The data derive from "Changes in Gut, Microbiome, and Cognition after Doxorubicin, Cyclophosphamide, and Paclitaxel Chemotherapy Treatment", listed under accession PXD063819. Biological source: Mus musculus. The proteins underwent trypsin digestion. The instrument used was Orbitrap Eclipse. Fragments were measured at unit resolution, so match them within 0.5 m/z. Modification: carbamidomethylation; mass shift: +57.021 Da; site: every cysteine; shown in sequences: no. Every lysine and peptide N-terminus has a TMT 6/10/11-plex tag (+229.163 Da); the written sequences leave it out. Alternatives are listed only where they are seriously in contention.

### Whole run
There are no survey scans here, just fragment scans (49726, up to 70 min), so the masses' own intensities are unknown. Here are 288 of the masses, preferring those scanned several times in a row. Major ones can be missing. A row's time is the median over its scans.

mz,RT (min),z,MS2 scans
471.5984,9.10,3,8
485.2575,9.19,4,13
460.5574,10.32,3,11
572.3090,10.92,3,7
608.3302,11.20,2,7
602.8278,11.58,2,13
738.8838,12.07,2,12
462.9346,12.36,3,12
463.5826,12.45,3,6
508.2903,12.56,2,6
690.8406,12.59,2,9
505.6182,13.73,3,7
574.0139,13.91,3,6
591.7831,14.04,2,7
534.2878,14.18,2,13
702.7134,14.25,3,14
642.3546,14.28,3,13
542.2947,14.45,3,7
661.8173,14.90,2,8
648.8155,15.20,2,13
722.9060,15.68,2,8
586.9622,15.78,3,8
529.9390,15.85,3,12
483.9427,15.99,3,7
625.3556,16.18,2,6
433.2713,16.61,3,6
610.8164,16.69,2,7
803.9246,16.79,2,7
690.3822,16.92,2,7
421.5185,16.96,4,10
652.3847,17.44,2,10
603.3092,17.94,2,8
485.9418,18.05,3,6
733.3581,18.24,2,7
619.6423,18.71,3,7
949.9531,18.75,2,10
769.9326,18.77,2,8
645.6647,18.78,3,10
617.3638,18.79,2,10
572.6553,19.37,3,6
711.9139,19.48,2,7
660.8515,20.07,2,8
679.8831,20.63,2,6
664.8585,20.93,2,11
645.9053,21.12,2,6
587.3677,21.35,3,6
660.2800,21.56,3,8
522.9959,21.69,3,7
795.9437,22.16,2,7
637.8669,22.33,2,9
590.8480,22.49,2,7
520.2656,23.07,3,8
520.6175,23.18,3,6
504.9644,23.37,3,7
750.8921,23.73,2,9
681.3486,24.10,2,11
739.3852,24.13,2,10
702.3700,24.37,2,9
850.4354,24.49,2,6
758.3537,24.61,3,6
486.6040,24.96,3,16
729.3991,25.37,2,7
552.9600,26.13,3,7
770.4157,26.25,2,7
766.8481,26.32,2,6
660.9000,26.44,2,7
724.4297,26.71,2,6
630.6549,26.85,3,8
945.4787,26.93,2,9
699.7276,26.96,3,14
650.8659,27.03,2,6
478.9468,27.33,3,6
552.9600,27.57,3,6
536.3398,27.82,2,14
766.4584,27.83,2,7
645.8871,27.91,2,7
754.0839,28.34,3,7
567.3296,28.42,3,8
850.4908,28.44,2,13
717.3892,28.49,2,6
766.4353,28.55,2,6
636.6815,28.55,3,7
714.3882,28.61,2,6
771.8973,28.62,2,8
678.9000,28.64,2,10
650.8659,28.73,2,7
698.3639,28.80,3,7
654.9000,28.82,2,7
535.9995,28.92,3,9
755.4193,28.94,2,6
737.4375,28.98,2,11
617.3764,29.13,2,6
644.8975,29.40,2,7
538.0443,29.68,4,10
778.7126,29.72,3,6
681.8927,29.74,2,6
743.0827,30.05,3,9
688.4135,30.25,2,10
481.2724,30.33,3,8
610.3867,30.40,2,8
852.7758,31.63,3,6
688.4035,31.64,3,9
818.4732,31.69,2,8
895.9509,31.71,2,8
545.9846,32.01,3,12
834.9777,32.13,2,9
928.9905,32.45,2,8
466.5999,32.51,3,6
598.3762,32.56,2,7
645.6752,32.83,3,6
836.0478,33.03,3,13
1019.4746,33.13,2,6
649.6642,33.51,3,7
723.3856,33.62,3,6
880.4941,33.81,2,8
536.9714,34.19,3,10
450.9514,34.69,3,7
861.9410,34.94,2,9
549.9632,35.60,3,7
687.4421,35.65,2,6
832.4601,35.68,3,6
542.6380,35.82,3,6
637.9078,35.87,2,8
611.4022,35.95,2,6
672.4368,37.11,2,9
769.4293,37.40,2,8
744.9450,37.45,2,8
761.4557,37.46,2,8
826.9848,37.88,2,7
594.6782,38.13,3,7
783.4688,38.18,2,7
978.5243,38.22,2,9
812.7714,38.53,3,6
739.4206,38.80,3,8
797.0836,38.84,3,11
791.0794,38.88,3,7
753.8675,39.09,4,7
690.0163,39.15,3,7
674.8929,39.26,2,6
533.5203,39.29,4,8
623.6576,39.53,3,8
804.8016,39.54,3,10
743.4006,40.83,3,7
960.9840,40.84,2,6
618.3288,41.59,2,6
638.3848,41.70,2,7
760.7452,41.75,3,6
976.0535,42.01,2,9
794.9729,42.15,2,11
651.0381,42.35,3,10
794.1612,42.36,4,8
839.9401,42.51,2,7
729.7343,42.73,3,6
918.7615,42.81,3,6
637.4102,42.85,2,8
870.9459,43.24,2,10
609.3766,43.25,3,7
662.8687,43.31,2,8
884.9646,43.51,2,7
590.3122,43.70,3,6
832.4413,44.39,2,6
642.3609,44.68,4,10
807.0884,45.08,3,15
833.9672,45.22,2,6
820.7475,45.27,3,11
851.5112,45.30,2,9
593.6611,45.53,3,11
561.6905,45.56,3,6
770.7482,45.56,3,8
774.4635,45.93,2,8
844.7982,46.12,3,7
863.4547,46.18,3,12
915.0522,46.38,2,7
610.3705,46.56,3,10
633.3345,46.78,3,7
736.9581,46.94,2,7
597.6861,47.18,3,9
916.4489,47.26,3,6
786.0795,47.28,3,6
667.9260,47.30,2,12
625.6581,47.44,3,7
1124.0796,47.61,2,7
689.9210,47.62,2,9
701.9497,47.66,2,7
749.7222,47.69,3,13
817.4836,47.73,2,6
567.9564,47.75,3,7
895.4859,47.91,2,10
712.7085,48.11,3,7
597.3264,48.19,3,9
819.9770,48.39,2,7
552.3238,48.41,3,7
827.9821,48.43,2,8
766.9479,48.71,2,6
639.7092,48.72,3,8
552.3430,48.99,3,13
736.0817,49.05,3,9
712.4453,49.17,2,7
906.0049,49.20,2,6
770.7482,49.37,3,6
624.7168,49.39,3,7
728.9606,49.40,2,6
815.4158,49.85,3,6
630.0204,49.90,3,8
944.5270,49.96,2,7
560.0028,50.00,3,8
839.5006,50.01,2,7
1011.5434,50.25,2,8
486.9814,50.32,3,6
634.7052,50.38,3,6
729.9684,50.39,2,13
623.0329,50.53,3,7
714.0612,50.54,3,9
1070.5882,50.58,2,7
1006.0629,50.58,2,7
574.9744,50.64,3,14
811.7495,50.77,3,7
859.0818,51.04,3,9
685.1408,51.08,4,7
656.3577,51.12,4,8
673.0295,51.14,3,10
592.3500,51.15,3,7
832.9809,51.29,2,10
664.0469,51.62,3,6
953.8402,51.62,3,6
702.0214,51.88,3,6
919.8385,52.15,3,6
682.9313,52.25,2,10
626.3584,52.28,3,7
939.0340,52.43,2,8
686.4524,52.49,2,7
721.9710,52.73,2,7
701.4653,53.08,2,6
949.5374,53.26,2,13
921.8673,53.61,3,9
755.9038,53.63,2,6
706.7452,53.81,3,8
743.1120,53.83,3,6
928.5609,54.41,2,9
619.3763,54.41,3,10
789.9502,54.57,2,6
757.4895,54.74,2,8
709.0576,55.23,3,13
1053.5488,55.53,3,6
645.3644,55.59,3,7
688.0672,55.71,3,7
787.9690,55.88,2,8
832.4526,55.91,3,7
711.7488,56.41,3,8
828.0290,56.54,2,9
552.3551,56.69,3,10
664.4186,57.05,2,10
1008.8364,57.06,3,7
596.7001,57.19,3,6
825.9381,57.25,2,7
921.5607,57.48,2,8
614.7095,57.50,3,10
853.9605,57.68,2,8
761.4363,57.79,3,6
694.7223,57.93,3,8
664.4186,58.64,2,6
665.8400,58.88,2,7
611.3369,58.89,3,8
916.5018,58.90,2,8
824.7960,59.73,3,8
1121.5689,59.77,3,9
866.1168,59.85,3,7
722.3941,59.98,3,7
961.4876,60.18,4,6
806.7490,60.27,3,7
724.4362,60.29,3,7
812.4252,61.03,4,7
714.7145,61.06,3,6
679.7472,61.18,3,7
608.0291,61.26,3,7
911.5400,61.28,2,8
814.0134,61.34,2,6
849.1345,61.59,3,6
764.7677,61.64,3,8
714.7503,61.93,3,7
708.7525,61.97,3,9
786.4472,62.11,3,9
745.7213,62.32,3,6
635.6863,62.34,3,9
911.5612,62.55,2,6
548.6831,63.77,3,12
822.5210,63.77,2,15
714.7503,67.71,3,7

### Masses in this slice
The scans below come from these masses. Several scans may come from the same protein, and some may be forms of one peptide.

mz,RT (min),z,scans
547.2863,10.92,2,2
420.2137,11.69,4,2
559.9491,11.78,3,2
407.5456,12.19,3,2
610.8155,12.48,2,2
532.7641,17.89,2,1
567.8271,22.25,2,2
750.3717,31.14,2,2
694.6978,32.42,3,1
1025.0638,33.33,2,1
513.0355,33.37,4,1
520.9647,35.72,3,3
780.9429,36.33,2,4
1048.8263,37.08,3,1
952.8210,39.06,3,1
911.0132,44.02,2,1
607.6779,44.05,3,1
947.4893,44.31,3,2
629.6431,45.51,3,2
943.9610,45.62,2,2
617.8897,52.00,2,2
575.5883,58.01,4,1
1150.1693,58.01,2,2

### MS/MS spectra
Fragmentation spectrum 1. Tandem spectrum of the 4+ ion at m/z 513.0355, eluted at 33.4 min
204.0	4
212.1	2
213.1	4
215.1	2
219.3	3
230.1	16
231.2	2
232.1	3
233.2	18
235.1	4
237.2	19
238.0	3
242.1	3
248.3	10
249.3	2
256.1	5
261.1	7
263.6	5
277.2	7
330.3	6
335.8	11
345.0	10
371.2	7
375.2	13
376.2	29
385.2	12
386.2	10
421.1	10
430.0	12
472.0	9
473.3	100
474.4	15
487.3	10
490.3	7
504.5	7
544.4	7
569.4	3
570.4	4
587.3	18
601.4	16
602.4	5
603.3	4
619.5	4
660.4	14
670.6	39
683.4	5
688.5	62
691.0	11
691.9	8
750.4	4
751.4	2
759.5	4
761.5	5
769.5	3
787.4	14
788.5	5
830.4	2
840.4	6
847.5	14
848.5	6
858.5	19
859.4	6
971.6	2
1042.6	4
Peptide call: GVTGGSVAIACPYNPK
Conf.: very high
Close rivals: nothing close
From: Polymeric immunoglobulin receptor (Pigr, O70570)
Peak assignments:
- 473.3: y2
- 688.5: b6
- 376.2: y1
- 858.5: b8
- 237.2: y2^2
- 587.3: y3
- 601.4: b5
- 474.4: y2+i
- 847.5: y5
- 660.4: a6
- 787.4: b7
- 430.0: b8^2
- 487.3: b3
- 544.4: b4
- 848.5: y5+i
- 859.4: b8+i
- 788.5: b7+i
- 602.4: b5+i
- 1042.6: b10
- 750.4: y4
- 569.4: y3-18
- 830.4: y5-17
- 971.6: b9
- 751.4: y4+i

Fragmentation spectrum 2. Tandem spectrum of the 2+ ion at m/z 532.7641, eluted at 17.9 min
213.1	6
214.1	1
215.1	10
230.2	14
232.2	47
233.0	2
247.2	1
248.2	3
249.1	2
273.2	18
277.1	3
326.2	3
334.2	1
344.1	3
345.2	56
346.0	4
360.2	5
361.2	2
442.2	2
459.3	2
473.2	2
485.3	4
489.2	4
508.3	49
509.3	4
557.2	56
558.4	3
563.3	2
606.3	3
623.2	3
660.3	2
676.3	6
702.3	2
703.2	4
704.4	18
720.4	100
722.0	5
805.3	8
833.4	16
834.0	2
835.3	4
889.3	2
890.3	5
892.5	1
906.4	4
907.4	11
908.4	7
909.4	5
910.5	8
Peptide call: DPDFEGR
Conf.: very high
Close rivals: nothing close
From: Polymeric immunoglobulin receptor (Pigr, O70570)
Peak assignments:
- 720.4: y6
- 557.2: b3
- 345.2: b1
- 508.3: y4
- 232.2: y2
- 704.4: b4
- 833.4: b5
- 215.1: y2-17
- 805.3: a5
- 676.3: a4
- 890.3: b6
- 703.2: y6-17
- 509.3: y4+i
- 558.4: b3+i
- 606.3: y5-17
- 623.2: y5
- 344.1: y3-17
- 442.2: b2
- 702.3: y6-18

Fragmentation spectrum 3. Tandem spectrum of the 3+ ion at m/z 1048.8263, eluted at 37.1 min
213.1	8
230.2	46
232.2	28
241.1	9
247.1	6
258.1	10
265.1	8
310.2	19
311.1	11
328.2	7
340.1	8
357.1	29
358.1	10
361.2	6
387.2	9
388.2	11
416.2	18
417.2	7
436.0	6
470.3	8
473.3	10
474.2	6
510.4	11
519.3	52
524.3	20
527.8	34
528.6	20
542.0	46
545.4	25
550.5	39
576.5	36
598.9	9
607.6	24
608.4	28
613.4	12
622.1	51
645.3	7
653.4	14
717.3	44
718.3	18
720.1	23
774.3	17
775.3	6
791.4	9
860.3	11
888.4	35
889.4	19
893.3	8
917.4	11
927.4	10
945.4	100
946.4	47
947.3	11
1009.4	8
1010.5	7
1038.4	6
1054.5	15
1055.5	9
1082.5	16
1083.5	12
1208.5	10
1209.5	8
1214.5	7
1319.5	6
Peptide call: WEGDGNGHCPVLVGTQAQVQEEYEGR
Conf.: very high
Close rivals: nothing close
From: Polymeric immunoglobulin receptor (Pigr, O70570)
Peak assignments:
- 945.4: b7
- 622.1: b9^2
- 946.4: b7+i
- 542.0: b8^2
- 717.3: b4
- 888.4: b6
- 232.2: y2
- 545.4: b2
- 720.1: b11^2
- 524.3: y4
- 889.4: b6+i
- 416.2: b1
- 718.3: b4+i
- 774.3: b5
- 1082.5: b8
- 1054.5: a8
- 653.4: y5
- 1083.5: b8+i
- 388.2: a1
- 473.3: b7^2
- 1208.5: y10
- 927.4: b7-18
- 791.4: y21^3
- 1209.5: y10+i
- 1009.4: y8
- 893.3: y7-17
- 361.2: y3
- 1319.5: y11-17
- 775.3: b5+i

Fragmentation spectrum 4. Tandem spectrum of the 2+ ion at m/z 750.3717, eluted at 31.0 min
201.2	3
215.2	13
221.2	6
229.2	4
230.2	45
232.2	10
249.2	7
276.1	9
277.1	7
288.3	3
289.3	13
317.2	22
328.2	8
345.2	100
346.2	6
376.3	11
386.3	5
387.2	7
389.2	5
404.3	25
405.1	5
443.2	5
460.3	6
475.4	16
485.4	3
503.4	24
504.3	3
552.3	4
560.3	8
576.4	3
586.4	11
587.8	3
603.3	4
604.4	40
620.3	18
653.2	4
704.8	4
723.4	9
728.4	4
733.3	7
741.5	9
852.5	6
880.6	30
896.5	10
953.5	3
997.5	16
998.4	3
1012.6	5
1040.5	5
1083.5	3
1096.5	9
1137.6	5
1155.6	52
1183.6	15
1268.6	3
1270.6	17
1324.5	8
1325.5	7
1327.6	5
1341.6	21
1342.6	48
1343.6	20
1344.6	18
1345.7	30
Peptide call: SSVTFECDLGR
Conf.: very high
Close rivals: nothing close
From: Polymeric immunoglobulin receptor (Pigr, O70570)
Peak assignments:
- 345.2: y3
- 1155.6: b8
- 604.4: b4
- 880.6: b6
- 404.3: b2
- 503.4: b3
- 317.2: b1
- 620.3: y5
- 997.5: y8
- 475.4: a3
- 1183.6: y10
- 289.3: a1
- 215.2: y2-17
- 586.4: b4-18
- 376.3: a2
- 232.2: y2
- 896.5: y7
- 741.5: precursor-18^2
- 1096.5: y9
- 723.4: a5
- 328.2: y3-17
- 387.2: b2-17
- 460.3: y4
- 852.5: a6
- 1040.5: b7
- 443.2: y4-17
- 405.1: b2+i
- 386.3: b2-18
- 1012.6: a7
- 1137.6: b8-18
- 603.3: y5-17
- 485.4: b3-18
- 576.4: a4
- 1268.6: b9
- 998.4: y8+i
- 504.3: b3+i

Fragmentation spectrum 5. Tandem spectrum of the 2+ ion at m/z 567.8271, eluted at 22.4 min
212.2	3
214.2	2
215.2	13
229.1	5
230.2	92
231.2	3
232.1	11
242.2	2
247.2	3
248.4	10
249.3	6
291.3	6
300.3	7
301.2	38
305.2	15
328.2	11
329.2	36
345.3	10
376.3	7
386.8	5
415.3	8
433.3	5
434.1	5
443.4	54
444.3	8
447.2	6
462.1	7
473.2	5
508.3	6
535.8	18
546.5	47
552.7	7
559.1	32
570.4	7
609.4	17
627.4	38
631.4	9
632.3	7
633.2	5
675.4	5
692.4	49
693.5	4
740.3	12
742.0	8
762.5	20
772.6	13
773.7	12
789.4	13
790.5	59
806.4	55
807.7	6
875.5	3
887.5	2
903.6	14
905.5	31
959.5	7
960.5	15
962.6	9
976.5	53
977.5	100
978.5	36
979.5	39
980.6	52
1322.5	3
Peptide call: VNPSYIGR
Conf.: very high
Close rivals: nothing close
From: Polymeric immunoglobulin receptor (Pigr, O70570)
Peak assignments:
- 790.5: b5
- 806.4: y7
- 443.4: b2
- 692.4: y6
- 627.4: b4
- 301.2: a1
- 329.2: b1
- 559.1: precursor-18^2
- 762.5: a5
- 609.4: b4-18
- 960.5: b7
- 903.6: b6
- 215.2: y2-17
- 772.6: b5-18
- 789.4: y7-17
- 232.1: y2
- 328.2: y3-17
- 345.3: y3
- 444.3: b2+i
- 415.3: a2
- 508.3: y4
- 675.4: y6-17
- 693.5: y6+i
- 875.5: a6
- 214.2: y2-18

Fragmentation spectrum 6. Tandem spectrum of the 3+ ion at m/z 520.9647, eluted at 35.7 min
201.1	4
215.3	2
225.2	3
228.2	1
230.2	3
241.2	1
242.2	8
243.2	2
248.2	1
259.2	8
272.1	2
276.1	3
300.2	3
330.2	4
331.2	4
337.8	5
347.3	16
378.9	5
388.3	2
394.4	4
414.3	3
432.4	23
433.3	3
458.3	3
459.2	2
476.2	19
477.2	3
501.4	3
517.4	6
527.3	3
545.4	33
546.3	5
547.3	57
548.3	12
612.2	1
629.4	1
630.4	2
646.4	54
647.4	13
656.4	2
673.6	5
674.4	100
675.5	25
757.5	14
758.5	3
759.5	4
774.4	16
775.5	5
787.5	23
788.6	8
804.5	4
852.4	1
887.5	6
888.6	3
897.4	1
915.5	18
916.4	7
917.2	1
Peptide call: TTIELQVAEATR
Conf.: very high
Close rivals: nothing close
From: Polymeric immunoglobulin receptor (Pigr, O70570)
Peak assignments:
- 674.4: b4
- 547.3: y5
- 646.4: y6
- 545.4: b3
- 675.5: b4+i
- 432.4: b2
- 787.5: b5
- 476.2: y4
- 915.5: b6
- 774.4: y7
- 347.3: y3
- 757.5: y7-17
- 647.4: y6+i
- 548.3: y5+i
- 259.2: y2-17
- 788.6: b5+i
- 916.4: b6+i
- 517.4: a3
- 887.5: y8
- 546.3: b3+i
- 775.5: y7+i
- 331.2: b1
- 330.2: y3-17
- 759.5: a5
- 414.3: b2-18
- 433.3: b2+i
- 276.1: y2
- 527.3: b3-18
- 477.2: y4+i
- 758.5: y7-17+i
- 888.6: y8+i
- 656.4: b4-18

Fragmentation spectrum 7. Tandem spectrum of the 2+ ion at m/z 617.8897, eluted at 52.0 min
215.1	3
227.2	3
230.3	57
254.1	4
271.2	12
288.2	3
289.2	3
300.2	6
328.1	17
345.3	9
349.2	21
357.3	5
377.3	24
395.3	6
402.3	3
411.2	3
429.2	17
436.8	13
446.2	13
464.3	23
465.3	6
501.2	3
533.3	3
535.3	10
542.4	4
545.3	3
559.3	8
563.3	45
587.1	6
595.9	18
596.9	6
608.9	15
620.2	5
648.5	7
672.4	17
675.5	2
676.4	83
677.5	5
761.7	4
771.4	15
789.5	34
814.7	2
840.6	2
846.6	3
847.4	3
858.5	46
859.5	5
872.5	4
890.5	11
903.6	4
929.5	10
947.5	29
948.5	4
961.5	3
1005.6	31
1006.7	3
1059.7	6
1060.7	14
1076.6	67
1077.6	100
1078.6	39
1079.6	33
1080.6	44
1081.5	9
Peptide call: FSVLITGLR
Conf.: very high
Close rivals: nothing close
From: Polymeric immunoglobulin receptor (Pigr, O70570)
Peak assignments:
- 676.4: b4
- 858.5: y8
- 563.3: b3
- 789.5: b5
- 947.5: b7
- 377.3: b1
- 464.3: b2
- 349.2: a1
- 328.1: y3-17
- 672.4: y6
- 429.2: y4-17
- 608.9: precursor-18^2
- 771.4: y7
- 1060.7: b8
- 446.2: y4 or b2-18
- 271.2: y2-17 or y5-18^2
- 890.5: b6
- 535.3: a3
- 929.5: b7-18
- 345.3: y3
- 559.3: y5
- 648.5: a4
- 465.3: b2+i
- 859.5: y8+i
- 677.5: b4+i
- 948.5: b7+i
- 872.5: b6-18
- 545.3: b3-18
- 288.2: y2

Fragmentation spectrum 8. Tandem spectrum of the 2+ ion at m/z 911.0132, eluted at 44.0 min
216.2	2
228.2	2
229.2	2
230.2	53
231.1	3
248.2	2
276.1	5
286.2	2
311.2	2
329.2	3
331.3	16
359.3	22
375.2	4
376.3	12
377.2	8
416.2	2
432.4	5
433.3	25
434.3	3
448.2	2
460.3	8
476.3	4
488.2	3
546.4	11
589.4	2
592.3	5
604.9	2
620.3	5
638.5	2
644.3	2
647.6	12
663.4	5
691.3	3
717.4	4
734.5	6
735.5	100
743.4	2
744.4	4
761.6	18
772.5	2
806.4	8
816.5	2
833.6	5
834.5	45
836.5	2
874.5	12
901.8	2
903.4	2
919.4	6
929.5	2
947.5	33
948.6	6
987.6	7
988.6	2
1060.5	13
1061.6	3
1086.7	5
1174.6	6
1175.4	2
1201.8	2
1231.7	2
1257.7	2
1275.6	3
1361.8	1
Peptide call: ETCDVIINTLGK
Conf.: very high
Close rivals: nothing close
From: Polymeric immunoglobulin receptor (Pigr, O70570)
Peak assignments:
- 735.5: b4
- 834.5: b5
- 947.5: b6
- 433.3: y2
- 359.3: b1
- 761.6: y5
- 331.3: a1
- 1060.5: b7
- 376.3: y1
- 874.5: y6
- 647.6: y4
- 546.4: y3
- 460.3: b2
- 806.4: a5
- 987.6: y7
- 1174.6: b8
- 919.4: a6
- 948.6: b6+i
- 1086.7: y8
- 432.4: a2
- 592.3: a3
- 620.3: b3
- 717.4: b4-18
- 744.4: y5-17
- 434.3: y2+i
- 1275.6: b9
- 1061.6: b7+i
- 743.4: y5-18
- 416.2: y2-17
- 929.5: b6-18
- 1175.4: b8+i
- 1257.7: b9-18
- 988.6: y7+i

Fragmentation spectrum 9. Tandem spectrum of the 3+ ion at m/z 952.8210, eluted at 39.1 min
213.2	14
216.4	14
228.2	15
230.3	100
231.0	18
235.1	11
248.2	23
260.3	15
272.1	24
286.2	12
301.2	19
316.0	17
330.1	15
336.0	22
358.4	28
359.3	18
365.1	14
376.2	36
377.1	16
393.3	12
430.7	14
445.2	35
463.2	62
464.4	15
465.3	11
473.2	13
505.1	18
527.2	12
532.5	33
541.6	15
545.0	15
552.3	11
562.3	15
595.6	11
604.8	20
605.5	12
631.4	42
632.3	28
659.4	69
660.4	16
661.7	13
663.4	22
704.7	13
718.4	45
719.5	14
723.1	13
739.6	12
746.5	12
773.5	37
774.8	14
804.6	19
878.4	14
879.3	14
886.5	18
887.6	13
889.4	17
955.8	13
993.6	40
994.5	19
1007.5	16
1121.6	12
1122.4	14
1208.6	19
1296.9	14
Peptide call: QSSVSCDQSSQLVSM[+15.9949]TLNPVSK
Conf.: very high
Close rivals: nothing close
From: Polymeric immunoglobulin receptor (Pigr, O70570)
Peak assignments:
- 659.4: y4
- 463.2: y2
- 718.4: b5
- 631.4: b4
- 993.6: b7
- 773.5: y5
- 376.2: y1
- 445.2: b2
- 532.5: b3
- 358.4: b1 or y1-18
- 1208.6: b9
- 994.5: b7+i
- 886.5: y6
- 660.4: y4+i
- 330.1: a1 or y4^2
- 464.4: y2+i
- 562.3: y3
- 878.4: b6
- 719.5: b5+i
- 887.6: y6+i
- 1121.6: b8

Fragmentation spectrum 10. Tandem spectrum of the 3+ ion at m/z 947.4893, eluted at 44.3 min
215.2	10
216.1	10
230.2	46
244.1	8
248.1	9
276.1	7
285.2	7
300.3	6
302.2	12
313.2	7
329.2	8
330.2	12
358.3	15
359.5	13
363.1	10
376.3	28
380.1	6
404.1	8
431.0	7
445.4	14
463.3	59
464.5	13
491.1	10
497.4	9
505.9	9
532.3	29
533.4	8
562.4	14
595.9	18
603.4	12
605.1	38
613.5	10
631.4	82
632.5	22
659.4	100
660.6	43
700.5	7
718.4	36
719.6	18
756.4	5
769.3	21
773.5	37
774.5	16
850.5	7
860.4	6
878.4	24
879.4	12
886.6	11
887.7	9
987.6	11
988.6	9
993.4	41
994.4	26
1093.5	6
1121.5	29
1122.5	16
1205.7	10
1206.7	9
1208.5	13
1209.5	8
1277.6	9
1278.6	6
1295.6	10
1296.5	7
Relative to scan 9, the neutral mass is about 16.00 Da lighter. Shared peaks include scan 9's b8, b9, y1, y2, y3, y4, y5 and y6.
Peptide call: QSSVSCDQSSQLVSMTLNPVSK
Conf.: very high
Close rivals: nothing close
From: Polymeric immunoglobulin receptor (Pigr, O70570)
Peak assignments:
- 659.4: y4
- 631.4: b4
- 463.3: y2
- 993.4: b7
- 605.1: b9^2
- 773.5: y5
- 718.4: b5
- 532.3: b3
- 1121.5: b8
- 376.3: y1
- 994.4: b7+i
- 878.4: b6
- 632.5: b4+i
- 769.3: b12^2
- 719.6: b5+i
- 1122.5: b8+i
- 774.5: y5+i
- 358.3: b1
- 445.4: b2 or y2-18
- 562.4: y3
- 464.5: y2+i
- 1208.5: b9
- 879.4: b6+i
- 330.2: a1 or y4^2
- 603.4: a4 or y9^2
- 987.6: y7
- 886.6: y6
- 1205.7: y9
- 1295.6: b10
- 1277.6: b10-18
- 497.4: b7^2
- 1206.7: y9+i
- 533.4: b3+i
- 1209.5: b9+i
- 850.5: a6
- 1296.5: b10+i
- 1093.5: a8
- 756.4: y5-17

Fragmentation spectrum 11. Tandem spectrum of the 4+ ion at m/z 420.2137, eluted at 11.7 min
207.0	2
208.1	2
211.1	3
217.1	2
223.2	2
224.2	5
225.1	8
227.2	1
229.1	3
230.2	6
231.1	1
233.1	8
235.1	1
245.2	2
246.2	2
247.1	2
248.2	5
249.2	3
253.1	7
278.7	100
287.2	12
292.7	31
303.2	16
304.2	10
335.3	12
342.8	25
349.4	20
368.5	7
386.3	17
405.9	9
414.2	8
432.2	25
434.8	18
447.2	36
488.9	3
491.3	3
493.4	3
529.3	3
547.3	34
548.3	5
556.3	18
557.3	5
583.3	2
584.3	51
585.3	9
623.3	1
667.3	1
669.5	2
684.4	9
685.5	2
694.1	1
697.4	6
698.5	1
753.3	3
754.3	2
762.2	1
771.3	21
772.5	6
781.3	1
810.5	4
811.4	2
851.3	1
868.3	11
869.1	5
Peptide call: GCHILPSHDEGAR
Conf.: very high
Close rivals: nothing close
From: Polymeric immunoglobulin receptor (Pigr, O70570)
Peak assignments:
- 584.3: b3
- 447.2: b2
- 547.3: y5
- 292.7: b3^2
- 432.2: y4
- 342.8: y6^2
- 771.3: y7
- 349.4: b4^2
- 434.8: y8^2
- 556.3: a3
- 386.3: y7^2
- 303.2: y3
- 287.2: b1
- 868.3: y8
- 684.4: y6
- 585.3: b3+i
- 405.9: b5^2
- 414.2: y4-18
- 697.4: b4
- 548.3: y5+i
- 810.5: b5
- 529.3: y5-18
- 491.3: y9^2
- 753.3: y7-18
- 811.4: b5+i
- 685.5: y6+i
- 698.5: b4+i

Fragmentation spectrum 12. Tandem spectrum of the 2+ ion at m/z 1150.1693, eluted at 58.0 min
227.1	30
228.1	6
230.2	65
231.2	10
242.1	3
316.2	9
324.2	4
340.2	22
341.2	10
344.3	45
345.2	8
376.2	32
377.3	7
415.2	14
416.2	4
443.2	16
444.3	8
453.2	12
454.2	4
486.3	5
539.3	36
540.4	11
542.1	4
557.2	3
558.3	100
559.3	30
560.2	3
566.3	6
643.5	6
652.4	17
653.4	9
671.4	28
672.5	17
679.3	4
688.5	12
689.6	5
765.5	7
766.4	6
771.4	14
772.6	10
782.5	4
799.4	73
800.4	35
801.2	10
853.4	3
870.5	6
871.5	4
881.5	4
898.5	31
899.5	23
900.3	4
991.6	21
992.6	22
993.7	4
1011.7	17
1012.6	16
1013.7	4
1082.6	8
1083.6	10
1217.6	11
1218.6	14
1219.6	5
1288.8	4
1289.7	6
Peptide call: NVDLQVLAPEPELLYK
Conf.: very high
Close rivals: nothing close
From: Polymeric immunoglobulin receptor (Pigr, O70570)
Peak assignments:
- 558.3: b3
- 799.4: b5
- 344.3: b1
- 539.3: y2
- 800.4: b5+i
- 376.2: y1
- 898.5: b6
- 559.3: b3+i
- 671.4: b4
- 899.5: b6+i
- 991.6: y6
- 652.4: y3
- 1011.7: b7
- 443.2: b2
- 771.4: a5
- 415.2: a2
- 540.4: y2+i
- 1217.6: y8
- 316.2: a1
- 1082.6: b8
- 377.3: y1+i
- 765.5: y4
- 870.5: a6
- 643.5: a4
- 1288.8: y9
- 881.5: b6-17
- 782.5: b5-17

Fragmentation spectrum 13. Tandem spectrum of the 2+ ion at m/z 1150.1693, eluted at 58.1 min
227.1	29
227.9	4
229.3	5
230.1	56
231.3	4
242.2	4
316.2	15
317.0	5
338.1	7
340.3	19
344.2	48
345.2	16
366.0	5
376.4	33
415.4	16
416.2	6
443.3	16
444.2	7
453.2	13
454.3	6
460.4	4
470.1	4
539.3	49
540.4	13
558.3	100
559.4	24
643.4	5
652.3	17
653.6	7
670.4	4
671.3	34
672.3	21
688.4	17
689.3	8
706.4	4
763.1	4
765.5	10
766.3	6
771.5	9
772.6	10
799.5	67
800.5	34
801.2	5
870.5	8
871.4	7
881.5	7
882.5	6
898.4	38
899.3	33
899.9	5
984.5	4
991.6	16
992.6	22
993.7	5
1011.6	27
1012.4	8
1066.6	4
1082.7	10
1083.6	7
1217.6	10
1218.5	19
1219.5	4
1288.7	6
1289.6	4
Same precursor as scan 12 and at about the same time. The peaks in common include scan 12's b8, y1, y2, y3, y4, y6, y8 and y9.
Peptide call: NVDLQVLAPEPELLYK
Conf.: very high
Close rivals: nothing close
From: Polymeric immunoglobulin receptor (Pigr, O70570)
Peak assignments:
- 558.3: b3
- 799.5: b5
- 539.3: y2
- 344.2: b1
- 898.4: b6
- 800.5: b5+i
- 671.3: b4
- 376.4: y1
- 1011.6: b7
- 559.4: b3+i
- 652.3: y3
- 415.4: a2
- 443.3: b2
- 991.6: y6
- 316.2: a1
- 765.5: y4
- 1217.6: y8
- 1082.7: b8
- 771.5: a5
- 1012.4: b7+i
- 870.5: a6
- 881.5: b6-17
- 1083.6: b8+i
- 1288.7: y9
- 643.4: a4
- 1289.6: y9+i

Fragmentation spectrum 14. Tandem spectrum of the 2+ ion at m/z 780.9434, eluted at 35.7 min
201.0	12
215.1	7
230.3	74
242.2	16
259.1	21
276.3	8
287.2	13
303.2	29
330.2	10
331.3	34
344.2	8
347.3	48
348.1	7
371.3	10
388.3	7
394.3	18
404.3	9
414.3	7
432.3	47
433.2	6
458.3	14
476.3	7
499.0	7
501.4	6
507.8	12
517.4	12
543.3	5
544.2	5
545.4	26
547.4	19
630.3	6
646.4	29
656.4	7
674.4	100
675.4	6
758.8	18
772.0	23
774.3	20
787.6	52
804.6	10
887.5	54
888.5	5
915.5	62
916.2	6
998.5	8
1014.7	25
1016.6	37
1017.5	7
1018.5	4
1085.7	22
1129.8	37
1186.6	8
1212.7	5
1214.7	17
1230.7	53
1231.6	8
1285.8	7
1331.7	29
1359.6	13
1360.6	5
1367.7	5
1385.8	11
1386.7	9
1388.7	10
Same neutral mass as scan 6, at another charge and at about the same time. The peaks in common include scan 6's b6, y2, y3, y4, y5, y6, y7 and y8.
Peptide call: TTIELQVAEATR
Conf.: very high
Close rivals: nothing close
From: Polymeric immunoglobulin receptor (Pigr, O70570)
Peak assignments:
- 674.4: b4
- 915.5: b6
- 887.5: y8
- 1230.7: y11
- 787.6: b5
- 347.3: y3
- 432.3: b2
- 1016.6: y9
- 1129.8: y10
- 331.3: b1
- 646.4: y6
- 303.2: a1
- 545.4: b3
- 1014.7: b7
- 772.0: precursor-18^2
- 1085.7: b8
- 259.1: y2-17
- 774.3: y7
- 547.4: y5
- 1214.7: b9
- 458.3: y4-18
- 517.4: a3
- 330.2: y3-17
- 404.3: a2
- 998.5: y9-18
- 1231.6: y11+i
- 1186.6: a9
- 276.3: y2
- 1017.5: y9+i
- 656.4: b4-18
- 476.3: y4
- 1285.8: b10
- 414.3: b2-18
- 675.4: b4+i
- 433.2: b2+i
- 888.5: y8+i
- 1212.7: y11-18

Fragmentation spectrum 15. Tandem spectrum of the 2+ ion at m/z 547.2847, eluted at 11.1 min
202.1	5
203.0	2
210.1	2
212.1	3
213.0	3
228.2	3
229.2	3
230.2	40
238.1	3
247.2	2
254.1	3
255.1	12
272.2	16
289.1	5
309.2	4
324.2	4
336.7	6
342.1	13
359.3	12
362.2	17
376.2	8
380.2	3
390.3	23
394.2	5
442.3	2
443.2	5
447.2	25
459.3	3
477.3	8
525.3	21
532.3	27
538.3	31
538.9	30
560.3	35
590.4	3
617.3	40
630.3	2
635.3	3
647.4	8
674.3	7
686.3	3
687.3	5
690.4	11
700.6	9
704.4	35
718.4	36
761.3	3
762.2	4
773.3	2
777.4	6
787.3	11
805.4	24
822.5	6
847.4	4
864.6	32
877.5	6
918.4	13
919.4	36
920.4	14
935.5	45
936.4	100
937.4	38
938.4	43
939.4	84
Peptide call: CGLGTSNR
Conf.: very high
Close rivals: nothing close
From: Polymeric immunoglobulin receptor (Pigr, O70570)
Peak assignments:
- 617.3: b4
- 919.4: b7
- 718.4: b5
- 560.3: b3
- 704.4: y7
- 538.3: precursor-18^2
- 532.3: a3
- 447.2: b2
- 805.4: b6
- 390.3: b1
- 362.2: a1
- 272.2: y2-17
- 920.4: b7+i
- 690.4: a5
- 787.3: b6-18
- 477.3: y4
- 376.2: y3
- 647.4: y6
- 777.4: a6
- 687.3: y7-17
- 289.1: y2
- 324.2: y6^2
- 686.3: y7-18
- 459.3: y4-18
- 630.3: y6-17

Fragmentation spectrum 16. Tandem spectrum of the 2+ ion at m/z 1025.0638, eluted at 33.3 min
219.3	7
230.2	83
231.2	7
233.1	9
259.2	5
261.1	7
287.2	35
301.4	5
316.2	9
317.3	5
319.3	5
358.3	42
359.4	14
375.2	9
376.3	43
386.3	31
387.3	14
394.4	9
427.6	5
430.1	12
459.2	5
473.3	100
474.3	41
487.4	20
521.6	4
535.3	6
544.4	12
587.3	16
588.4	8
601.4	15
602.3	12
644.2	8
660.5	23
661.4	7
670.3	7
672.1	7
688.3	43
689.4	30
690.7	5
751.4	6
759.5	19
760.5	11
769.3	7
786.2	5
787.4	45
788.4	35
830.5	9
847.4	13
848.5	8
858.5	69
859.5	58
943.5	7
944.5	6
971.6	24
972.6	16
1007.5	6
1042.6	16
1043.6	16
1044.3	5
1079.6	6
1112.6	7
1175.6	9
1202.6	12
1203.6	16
The same neutral mass as scan 1, at another charge and at about the same time. The peaks in common include that scan's b7, b8, b9, b10, y1, y2, y3 and y5.
Peptide call: GVTGGSVAIACPYNPK
Conf.: very high
Close rivals: nothing close
From: Polymeric immunoglobulin receptor (Pigr, O70570)
Peak assignments:
- 473.3: y2
- 858.5: b8
- 787.4: b7
- 688.3: b6
- 376.3: y1
- 358.3: a2
- 474.3: y2+i
- 287.2: b1
- 386.3: b2
- 971.6: b9
- 660.5: a6
- 487.4: b3
- 759.5: a7
- 1042.6: b10
- 972.6: b9+i
- 587.3: y3
- 601.4: b5
- 847.4: y5
- 1202.6: b11
- 544.4: b4
- 830.5: y5-17 or a8
- 588.4: y3+i
- 848.5: y5+i
- 943.5: a9
- 769.3: b7-18
- 670.3: b6-18
- 1007.5: y6
- 459.2: a3
- 259.2: a1

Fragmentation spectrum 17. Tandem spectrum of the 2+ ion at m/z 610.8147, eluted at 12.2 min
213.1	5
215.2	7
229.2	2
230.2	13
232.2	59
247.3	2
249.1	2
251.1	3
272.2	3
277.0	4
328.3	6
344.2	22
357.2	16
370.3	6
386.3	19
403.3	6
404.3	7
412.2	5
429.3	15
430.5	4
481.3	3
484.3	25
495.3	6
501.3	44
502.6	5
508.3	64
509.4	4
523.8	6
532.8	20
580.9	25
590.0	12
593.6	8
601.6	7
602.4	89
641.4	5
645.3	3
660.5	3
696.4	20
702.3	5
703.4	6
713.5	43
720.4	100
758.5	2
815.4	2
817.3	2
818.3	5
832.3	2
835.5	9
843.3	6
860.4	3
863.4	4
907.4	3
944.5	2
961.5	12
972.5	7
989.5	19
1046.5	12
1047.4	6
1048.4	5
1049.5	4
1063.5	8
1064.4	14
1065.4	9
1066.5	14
Against scan 2, the neutral mass is about 156.10 Da heavier. The peaks in common include scan 2's y2, y4 and y6. Shifted by that mass: scan 2's b1 to 501.3 (b2 here), b3 to 713.5 (b4 here), b4 to 860.4 (b5 here), b5 to 989.5 (b6 here), b6 to 1046.5 (b7 here).
Peptide call: RDPDFEGR
Conf.: very high
Close rivals: nothing close
From: Polymeric immunoglobulin receptor (Pigr, O70570)
Peak assignments:
- 720.4: y6
- 508.3: y4
- 232.2: y2
- 501.3: b2
- 713.5: b4
- 484.3: b2-17
- 344.2: y3-17
- 696.4: b4-17
- 989.5: b6
- 386.3: b1
- 357.2: b4^2
- 1046.5: b7
- 961.5: a6
- 835.5: y7
- 215.2: y2-17
- 972.5: b6-17
- 703.4: y6-17
- 1047.4: b7+i
- 818.3: y7-17
- 702.3: y6-18
- 509.4: y4+i
- 860.4: b5
- 817.3: y7-18

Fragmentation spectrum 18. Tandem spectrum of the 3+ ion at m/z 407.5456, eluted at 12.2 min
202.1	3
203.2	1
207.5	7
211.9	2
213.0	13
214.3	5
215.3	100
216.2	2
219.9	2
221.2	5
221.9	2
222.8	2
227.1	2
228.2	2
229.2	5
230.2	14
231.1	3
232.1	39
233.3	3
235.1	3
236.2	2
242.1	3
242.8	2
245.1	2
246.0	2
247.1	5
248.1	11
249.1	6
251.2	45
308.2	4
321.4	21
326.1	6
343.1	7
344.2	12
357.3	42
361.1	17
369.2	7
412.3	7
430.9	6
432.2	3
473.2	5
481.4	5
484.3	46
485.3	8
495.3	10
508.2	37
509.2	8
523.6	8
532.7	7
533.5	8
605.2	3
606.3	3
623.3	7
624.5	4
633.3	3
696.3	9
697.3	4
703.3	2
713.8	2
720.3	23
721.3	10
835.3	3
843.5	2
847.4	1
Same neutral mass as scan 17, at another charge and at about the same time. Recurring here: scan 17's b4^2, y2, y4, y6 and y7.
Peptide call: RDPDFEGR
Conf.: very high
Close rivals: nothing close
From: Polymeric immunoglobulin receptor (Pigr, O70570)
Peak assignments:
- 484.3: b2-17
- 251.2: b2^2
- 357.3: b4^2
- 232.1: y2
- 508.2: y4
- 720.3: y6
- 361.1: y3 or y6^2
- 721.3: y6+i
- 495.3: b6^2
- 696.3: b4-17
- 509.2: y4+i
- 485.3: b2-17+i
- 343.1: y3-18
- 623.3: y5
- 697.3: b4-17+i
- 835.3: y7

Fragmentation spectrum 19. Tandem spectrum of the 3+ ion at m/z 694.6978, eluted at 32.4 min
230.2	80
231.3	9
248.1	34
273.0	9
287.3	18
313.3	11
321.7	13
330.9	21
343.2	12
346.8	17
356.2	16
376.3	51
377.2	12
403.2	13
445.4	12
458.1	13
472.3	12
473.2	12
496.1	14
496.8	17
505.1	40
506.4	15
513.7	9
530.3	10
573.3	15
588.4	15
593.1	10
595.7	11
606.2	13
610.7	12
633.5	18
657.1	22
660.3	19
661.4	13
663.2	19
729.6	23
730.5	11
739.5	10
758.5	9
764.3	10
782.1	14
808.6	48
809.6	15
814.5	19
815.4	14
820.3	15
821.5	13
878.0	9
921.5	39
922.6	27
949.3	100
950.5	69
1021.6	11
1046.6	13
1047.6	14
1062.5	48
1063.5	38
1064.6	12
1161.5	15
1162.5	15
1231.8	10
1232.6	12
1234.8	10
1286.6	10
Peptide call: TNQSCELVIDSTEK
Conf.: very high
Close rivals: nothing close
From: Polymeric immunoglobulin receptor (Pigr, O70570)
Peak assignments:
- 949.3: b6
- 950.5: b6+i
- 376.3: y1
- 1062.5: b7
- 808.6: y5
- 921.5: y6
- 1063.5: b7+i
- 922.6: y6+i
- 660.3: b4
- 809.6: y5+i
- 820.3: b5
- 1161.5: b8
- 573.3: b3
- 606.2: y3
- 445.4: b2
- 377.2: y1+i

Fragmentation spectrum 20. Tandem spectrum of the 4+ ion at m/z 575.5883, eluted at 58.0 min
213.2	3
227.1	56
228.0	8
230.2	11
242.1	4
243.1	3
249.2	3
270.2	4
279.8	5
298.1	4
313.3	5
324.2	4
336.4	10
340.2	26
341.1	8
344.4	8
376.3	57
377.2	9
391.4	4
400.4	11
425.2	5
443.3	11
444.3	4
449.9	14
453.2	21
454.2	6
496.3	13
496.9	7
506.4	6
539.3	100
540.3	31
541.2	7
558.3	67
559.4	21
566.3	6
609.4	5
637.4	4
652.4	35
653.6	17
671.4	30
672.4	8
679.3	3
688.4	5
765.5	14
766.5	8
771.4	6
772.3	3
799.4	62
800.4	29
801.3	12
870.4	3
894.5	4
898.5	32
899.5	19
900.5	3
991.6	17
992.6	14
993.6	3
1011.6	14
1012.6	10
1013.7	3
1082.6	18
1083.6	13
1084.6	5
Same neutral mass as scan 12, in a different charge state and at about the same time. The peaks in common include scan 12's b6, b7, b8, y1, y2, y3, y4 and y6.
Peptide call: NVDLQVLAPEPELLYK
Conf.: very high
Close rivals: nothing close
From: Polymeric immunoglobulin receptor (Pigr, O70570)
Peak assignments:
- 539.3: y2
- 558.3: b3
- 799.4: b5
- 376.3: y1
- 652.4: y3
- 898.5: b6
- 540.3: y2+i
- 671.4: b4
- 800.4: b5+i
- 559.4: b3+i
- 899.5: b6+i
- 1082.6: b8
- 991.6: y6
- 653.6: y3+i
- 449.9: b6^2
- 1011.6: b7
- 765.5: y4
- 1083.6: b8+i
- 496.3: y6^2
- 443.3: b2
- 400.4: b5^2
- 1012.6: b7+i
- 336.4: b4^2
- 377.2: y1+i
- 672.4: b4+i
- 766.5: y4+i
- 425.2: b2-18
- 609.4: y8^2
- 894.5: y5
- 270.2: y2^2
- 444.3: b2+i

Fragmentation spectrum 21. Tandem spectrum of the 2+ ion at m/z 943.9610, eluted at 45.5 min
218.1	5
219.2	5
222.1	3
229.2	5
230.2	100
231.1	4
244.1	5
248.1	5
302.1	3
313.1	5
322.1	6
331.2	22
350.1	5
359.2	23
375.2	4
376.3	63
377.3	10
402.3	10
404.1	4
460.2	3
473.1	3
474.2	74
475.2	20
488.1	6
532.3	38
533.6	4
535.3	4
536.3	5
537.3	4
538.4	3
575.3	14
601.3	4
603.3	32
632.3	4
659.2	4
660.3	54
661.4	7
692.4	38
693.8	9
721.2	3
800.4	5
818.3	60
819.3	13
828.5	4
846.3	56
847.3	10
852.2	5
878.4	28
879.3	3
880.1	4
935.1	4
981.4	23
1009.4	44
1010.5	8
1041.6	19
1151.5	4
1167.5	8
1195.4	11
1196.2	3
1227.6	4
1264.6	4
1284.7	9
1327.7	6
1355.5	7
Peptide call: EDEGWYWCGVK
Conf.: very high
Close rivals: nothing close
From: Polymeric immunoglobulin receptor (Pigr, O70570)
Peak assignments:
- 474.2: b2
- 376.3: y1
- 846.3: b5
- 660.3: b4
- 1009.4: b6
- 692.4: y4
- 532.3: y3
- 603.3: b3
- 878.4: y5
- 981.4: a6
- 359.2: b1
- 331.2: a1
- 1041.6: y6
- 575.3: a3
- 1195.4: b7
- 847.3: b5+i
- 377.3: y1+i
- 1284.7: y8
- 1167.5: a7
- 1010.5: b6+i
- 1355.5: b8
- 661.4: b4+i
- 632.3: a4
- 1227.6: y7
- 935.1: precursor-18^2
- 828.5: b5-18
- 879.3: y5+i

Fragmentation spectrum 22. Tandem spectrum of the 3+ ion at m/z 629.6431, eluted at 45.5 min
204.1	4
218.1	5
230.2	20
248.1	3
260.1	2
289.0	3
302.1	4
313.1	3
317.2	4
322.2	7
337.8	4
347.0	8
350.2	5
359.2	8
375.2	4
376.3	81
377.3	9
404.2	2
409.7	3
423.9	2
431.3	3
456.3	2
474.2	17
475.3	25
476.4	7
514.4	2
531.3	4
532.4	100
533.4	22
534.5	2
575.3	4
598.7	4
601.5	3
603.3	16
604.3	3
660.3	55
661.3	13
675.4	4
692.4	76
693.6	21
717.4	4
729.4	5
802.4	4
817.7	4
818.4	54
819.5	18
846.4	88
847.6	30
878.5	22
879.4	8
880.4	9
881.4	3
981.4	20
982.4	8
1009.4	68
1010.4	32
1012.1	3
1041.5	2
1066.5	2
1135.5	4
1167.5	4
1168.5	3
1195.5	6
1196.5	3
Same neutral mass as scan 21, in a different charge state and at about the same time. The peaks in common include that scan's b5, b6, b7, y1, y3, y4, y5 and y6.
Peptide call: EDEGWYWCGVK
Conf.: very high
Close rivals: nothing close
From: Polymeric immunoglobulin receptor (Pigr, O70570)
Peak assignments:
- 532.4: y3
- 846.4: b5
- 376.3: y1
- 692.4: y4
- 1009.4: b6
- 660.3: b4
- 1010.4: b6+i
- 847.6: b5+i
- 475.3: y2
- 878.5: y5
- 533.4: y3+i
- 693.6: y4+i
- 981.4: a6
- 474.2: b2
- 603.3: b3
- 661.3: b4+i
- 377.3: y1+i
- 347.0: y4^2
- 359.2: b1
- 879.4: y5+i
- 476.4: y2+i
- 1195.5: b7
- 575.3: a3
- 675.4: y4-17
- 1196.5: b7+i
- 604.3: b3+i
- 514.4: y3-18
- 1041.5: y6
- 456.3: b2-18

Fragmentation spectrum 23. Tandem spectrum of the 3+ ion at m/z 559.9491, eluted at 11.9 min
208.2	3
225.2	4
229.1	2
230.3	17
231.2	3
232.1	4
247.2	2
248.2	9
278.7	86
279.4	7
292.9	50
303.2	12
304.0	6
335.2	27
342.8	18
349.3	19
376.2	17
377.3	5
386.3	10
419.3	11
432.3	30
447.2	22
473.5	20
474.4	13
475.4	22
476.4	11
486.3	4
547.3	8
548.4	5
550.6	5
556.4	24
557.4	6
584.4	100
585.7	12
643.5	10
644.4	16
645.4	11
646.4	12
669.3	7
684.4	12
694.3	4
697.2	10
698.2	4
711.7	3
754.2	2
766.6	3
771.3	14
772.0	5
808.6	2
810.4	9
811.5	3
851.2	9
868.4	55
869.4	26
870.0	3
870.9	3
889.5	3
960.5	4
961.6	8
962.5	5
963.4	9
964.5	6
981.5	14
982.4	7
The same neutral mass as scan 11, in a different charge state and at about the same time. Recurring here: scan 11's y3, y4, y5, y6, y6^2, y7, y7^2 and y8.
Peptide call: GCHILPSHDEGAR
Conf.: very high
Close rivals: nothing close
From: Polymeric immunoglobulin receptor (Pigr, O70570)
Peak assignments:
- 584.4: b3
- 868.4: y8
- 292.9: b3^2
- 432.3: y4
- 869.4: y8+i
- 556.4: a3
- 447.2: b2
- 349.3: b4^2
- 342.8: y6^2
- 981.5: y9
- 771.3: y7
- 303.2: y3
- 684.4: y6
- 419.3: a2
- 386.3: y7^2
- 810.4: b5
- 547.3: y5
- 982.4: y9+i
- 889.5: b6-18
- 811.5: b5+i

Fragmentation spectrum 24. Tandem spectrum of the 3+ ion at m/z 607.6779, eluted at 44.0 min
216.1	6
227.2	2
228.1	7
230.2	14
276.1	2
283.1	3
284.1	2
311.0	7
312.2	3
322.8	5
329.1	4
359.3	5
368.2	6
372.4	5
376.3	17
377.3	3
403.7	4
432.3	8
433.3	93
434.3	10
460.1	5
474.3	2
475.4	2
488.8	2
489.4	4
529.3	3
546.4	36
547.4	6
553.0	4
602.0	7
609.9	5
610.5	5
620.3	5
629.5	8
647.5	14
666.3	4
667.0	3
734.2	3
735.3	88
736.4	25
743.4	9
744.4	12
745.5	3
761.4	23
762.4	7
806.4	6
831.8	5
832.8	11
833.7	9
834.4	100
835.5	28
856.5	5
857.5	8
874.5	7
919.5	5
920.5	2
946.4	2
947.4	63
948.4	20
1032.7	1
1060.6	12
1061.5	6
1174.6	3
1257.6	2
The same neutral mass as scan 8, at another charge and at about the same time. The peaks in common include scan 8's b7, b8, y1, y2, y3, y4, y5 and y6.
Peptide call: ETCDVIINTLGK
Conf.: very high
Close rivals: nothing close
From: Polymeric immunoglobulin receptor (Pigr, O70570)
Peak assignments:
- 834.4: b5
- 433.3: y2
- 735.3: b4
- 947.4: b6
- 546.4: y3
- 835.5: b5+i
- 736.4: b4+i
- 761.4: y5
- 948.4: b6+i
- 376.3: y1
- 647.5: y4
- 1060.6: b7
- 744.4: y5-17
- 434.3: y2+i
- 743.4: y5-18
- 432.3: a2
- 857.5: y6-17
- 874.5: y6
- 762.4: y5+i
- 1061.5: b7+i
- 547.4: y3+i
- 806.4: a5
- 620.3: b3
- 377.3: y1+i
- 745.5: y5-17+i
- 1174.6: b8

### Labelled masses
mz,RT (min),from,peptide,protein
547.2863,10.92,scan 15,CGLGTSNR,Pigr
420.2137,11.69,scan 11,GCHILPSHDEGAR,Pigr
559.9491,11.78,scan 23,GCHILPSHDEGAR,Pigr
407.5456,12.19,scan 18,RDPDFEGR,Pigr
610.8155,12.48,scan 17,RDPDFEGR,Pigr
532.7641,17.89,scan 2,DPDFEGR,Pigr
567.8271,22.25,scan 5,VNPSYIGR,Pigr
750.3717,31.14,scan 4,SSVTFECDLGR,Pigr
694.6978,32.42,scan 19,TNQSCELVIDSTEK,Pigr
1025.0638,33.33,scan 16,GVTGGSVAIACPYNPK,Pigr
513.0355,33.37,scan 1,GVTGGSVAIACPYNPK,Pigr
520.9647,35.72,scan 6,TTIELQVAEATR,Pigr
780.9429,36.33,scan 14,TTIELQVAEATR,Pigr
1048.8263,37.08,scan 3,WEGDGNGHCPVLVGTQAQVQEEYEGR,Pigr
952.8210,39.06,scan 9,QSSVSCDQSSQLVSM[+15.9949]TLNPVSK,Pigr
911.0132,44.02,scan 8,ETCDVIINTLGK,Pigr
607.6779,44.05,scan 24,ETCDVIINTLGK,Pigr
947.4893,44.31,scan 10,QSSVSCDQSSQLVSMTLNPVSK,Pigr
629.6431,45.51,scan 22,EDEGWYWCGVK,Pigr
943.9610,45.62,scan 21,EDEGWYWCGVK,Pigr
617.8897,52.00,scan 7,FSVLITGLR,Pigr
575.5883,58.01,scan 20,NVDLQVLAPEPELLYK,Pigr
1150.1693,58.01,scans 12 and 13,NVDLQVLAPEPELLYK,Pigr

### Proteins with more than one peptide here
- Scans 1, 2, 3, 4, 5, 6, 7, 8, 9, 10, 11, 12, 13, 14, 15, 16, 17, 18, 19, 20, 21, 22, 23 and 24: 15 peptides of Polymeric immunoglobulin receptor (Pigr, O70570). These scans cover residues 110-117, 169-190, 232-247, 251-261, 276-295, 307-315, 360-375, 386-411, 450-461 and 504-549 of its 771 residues.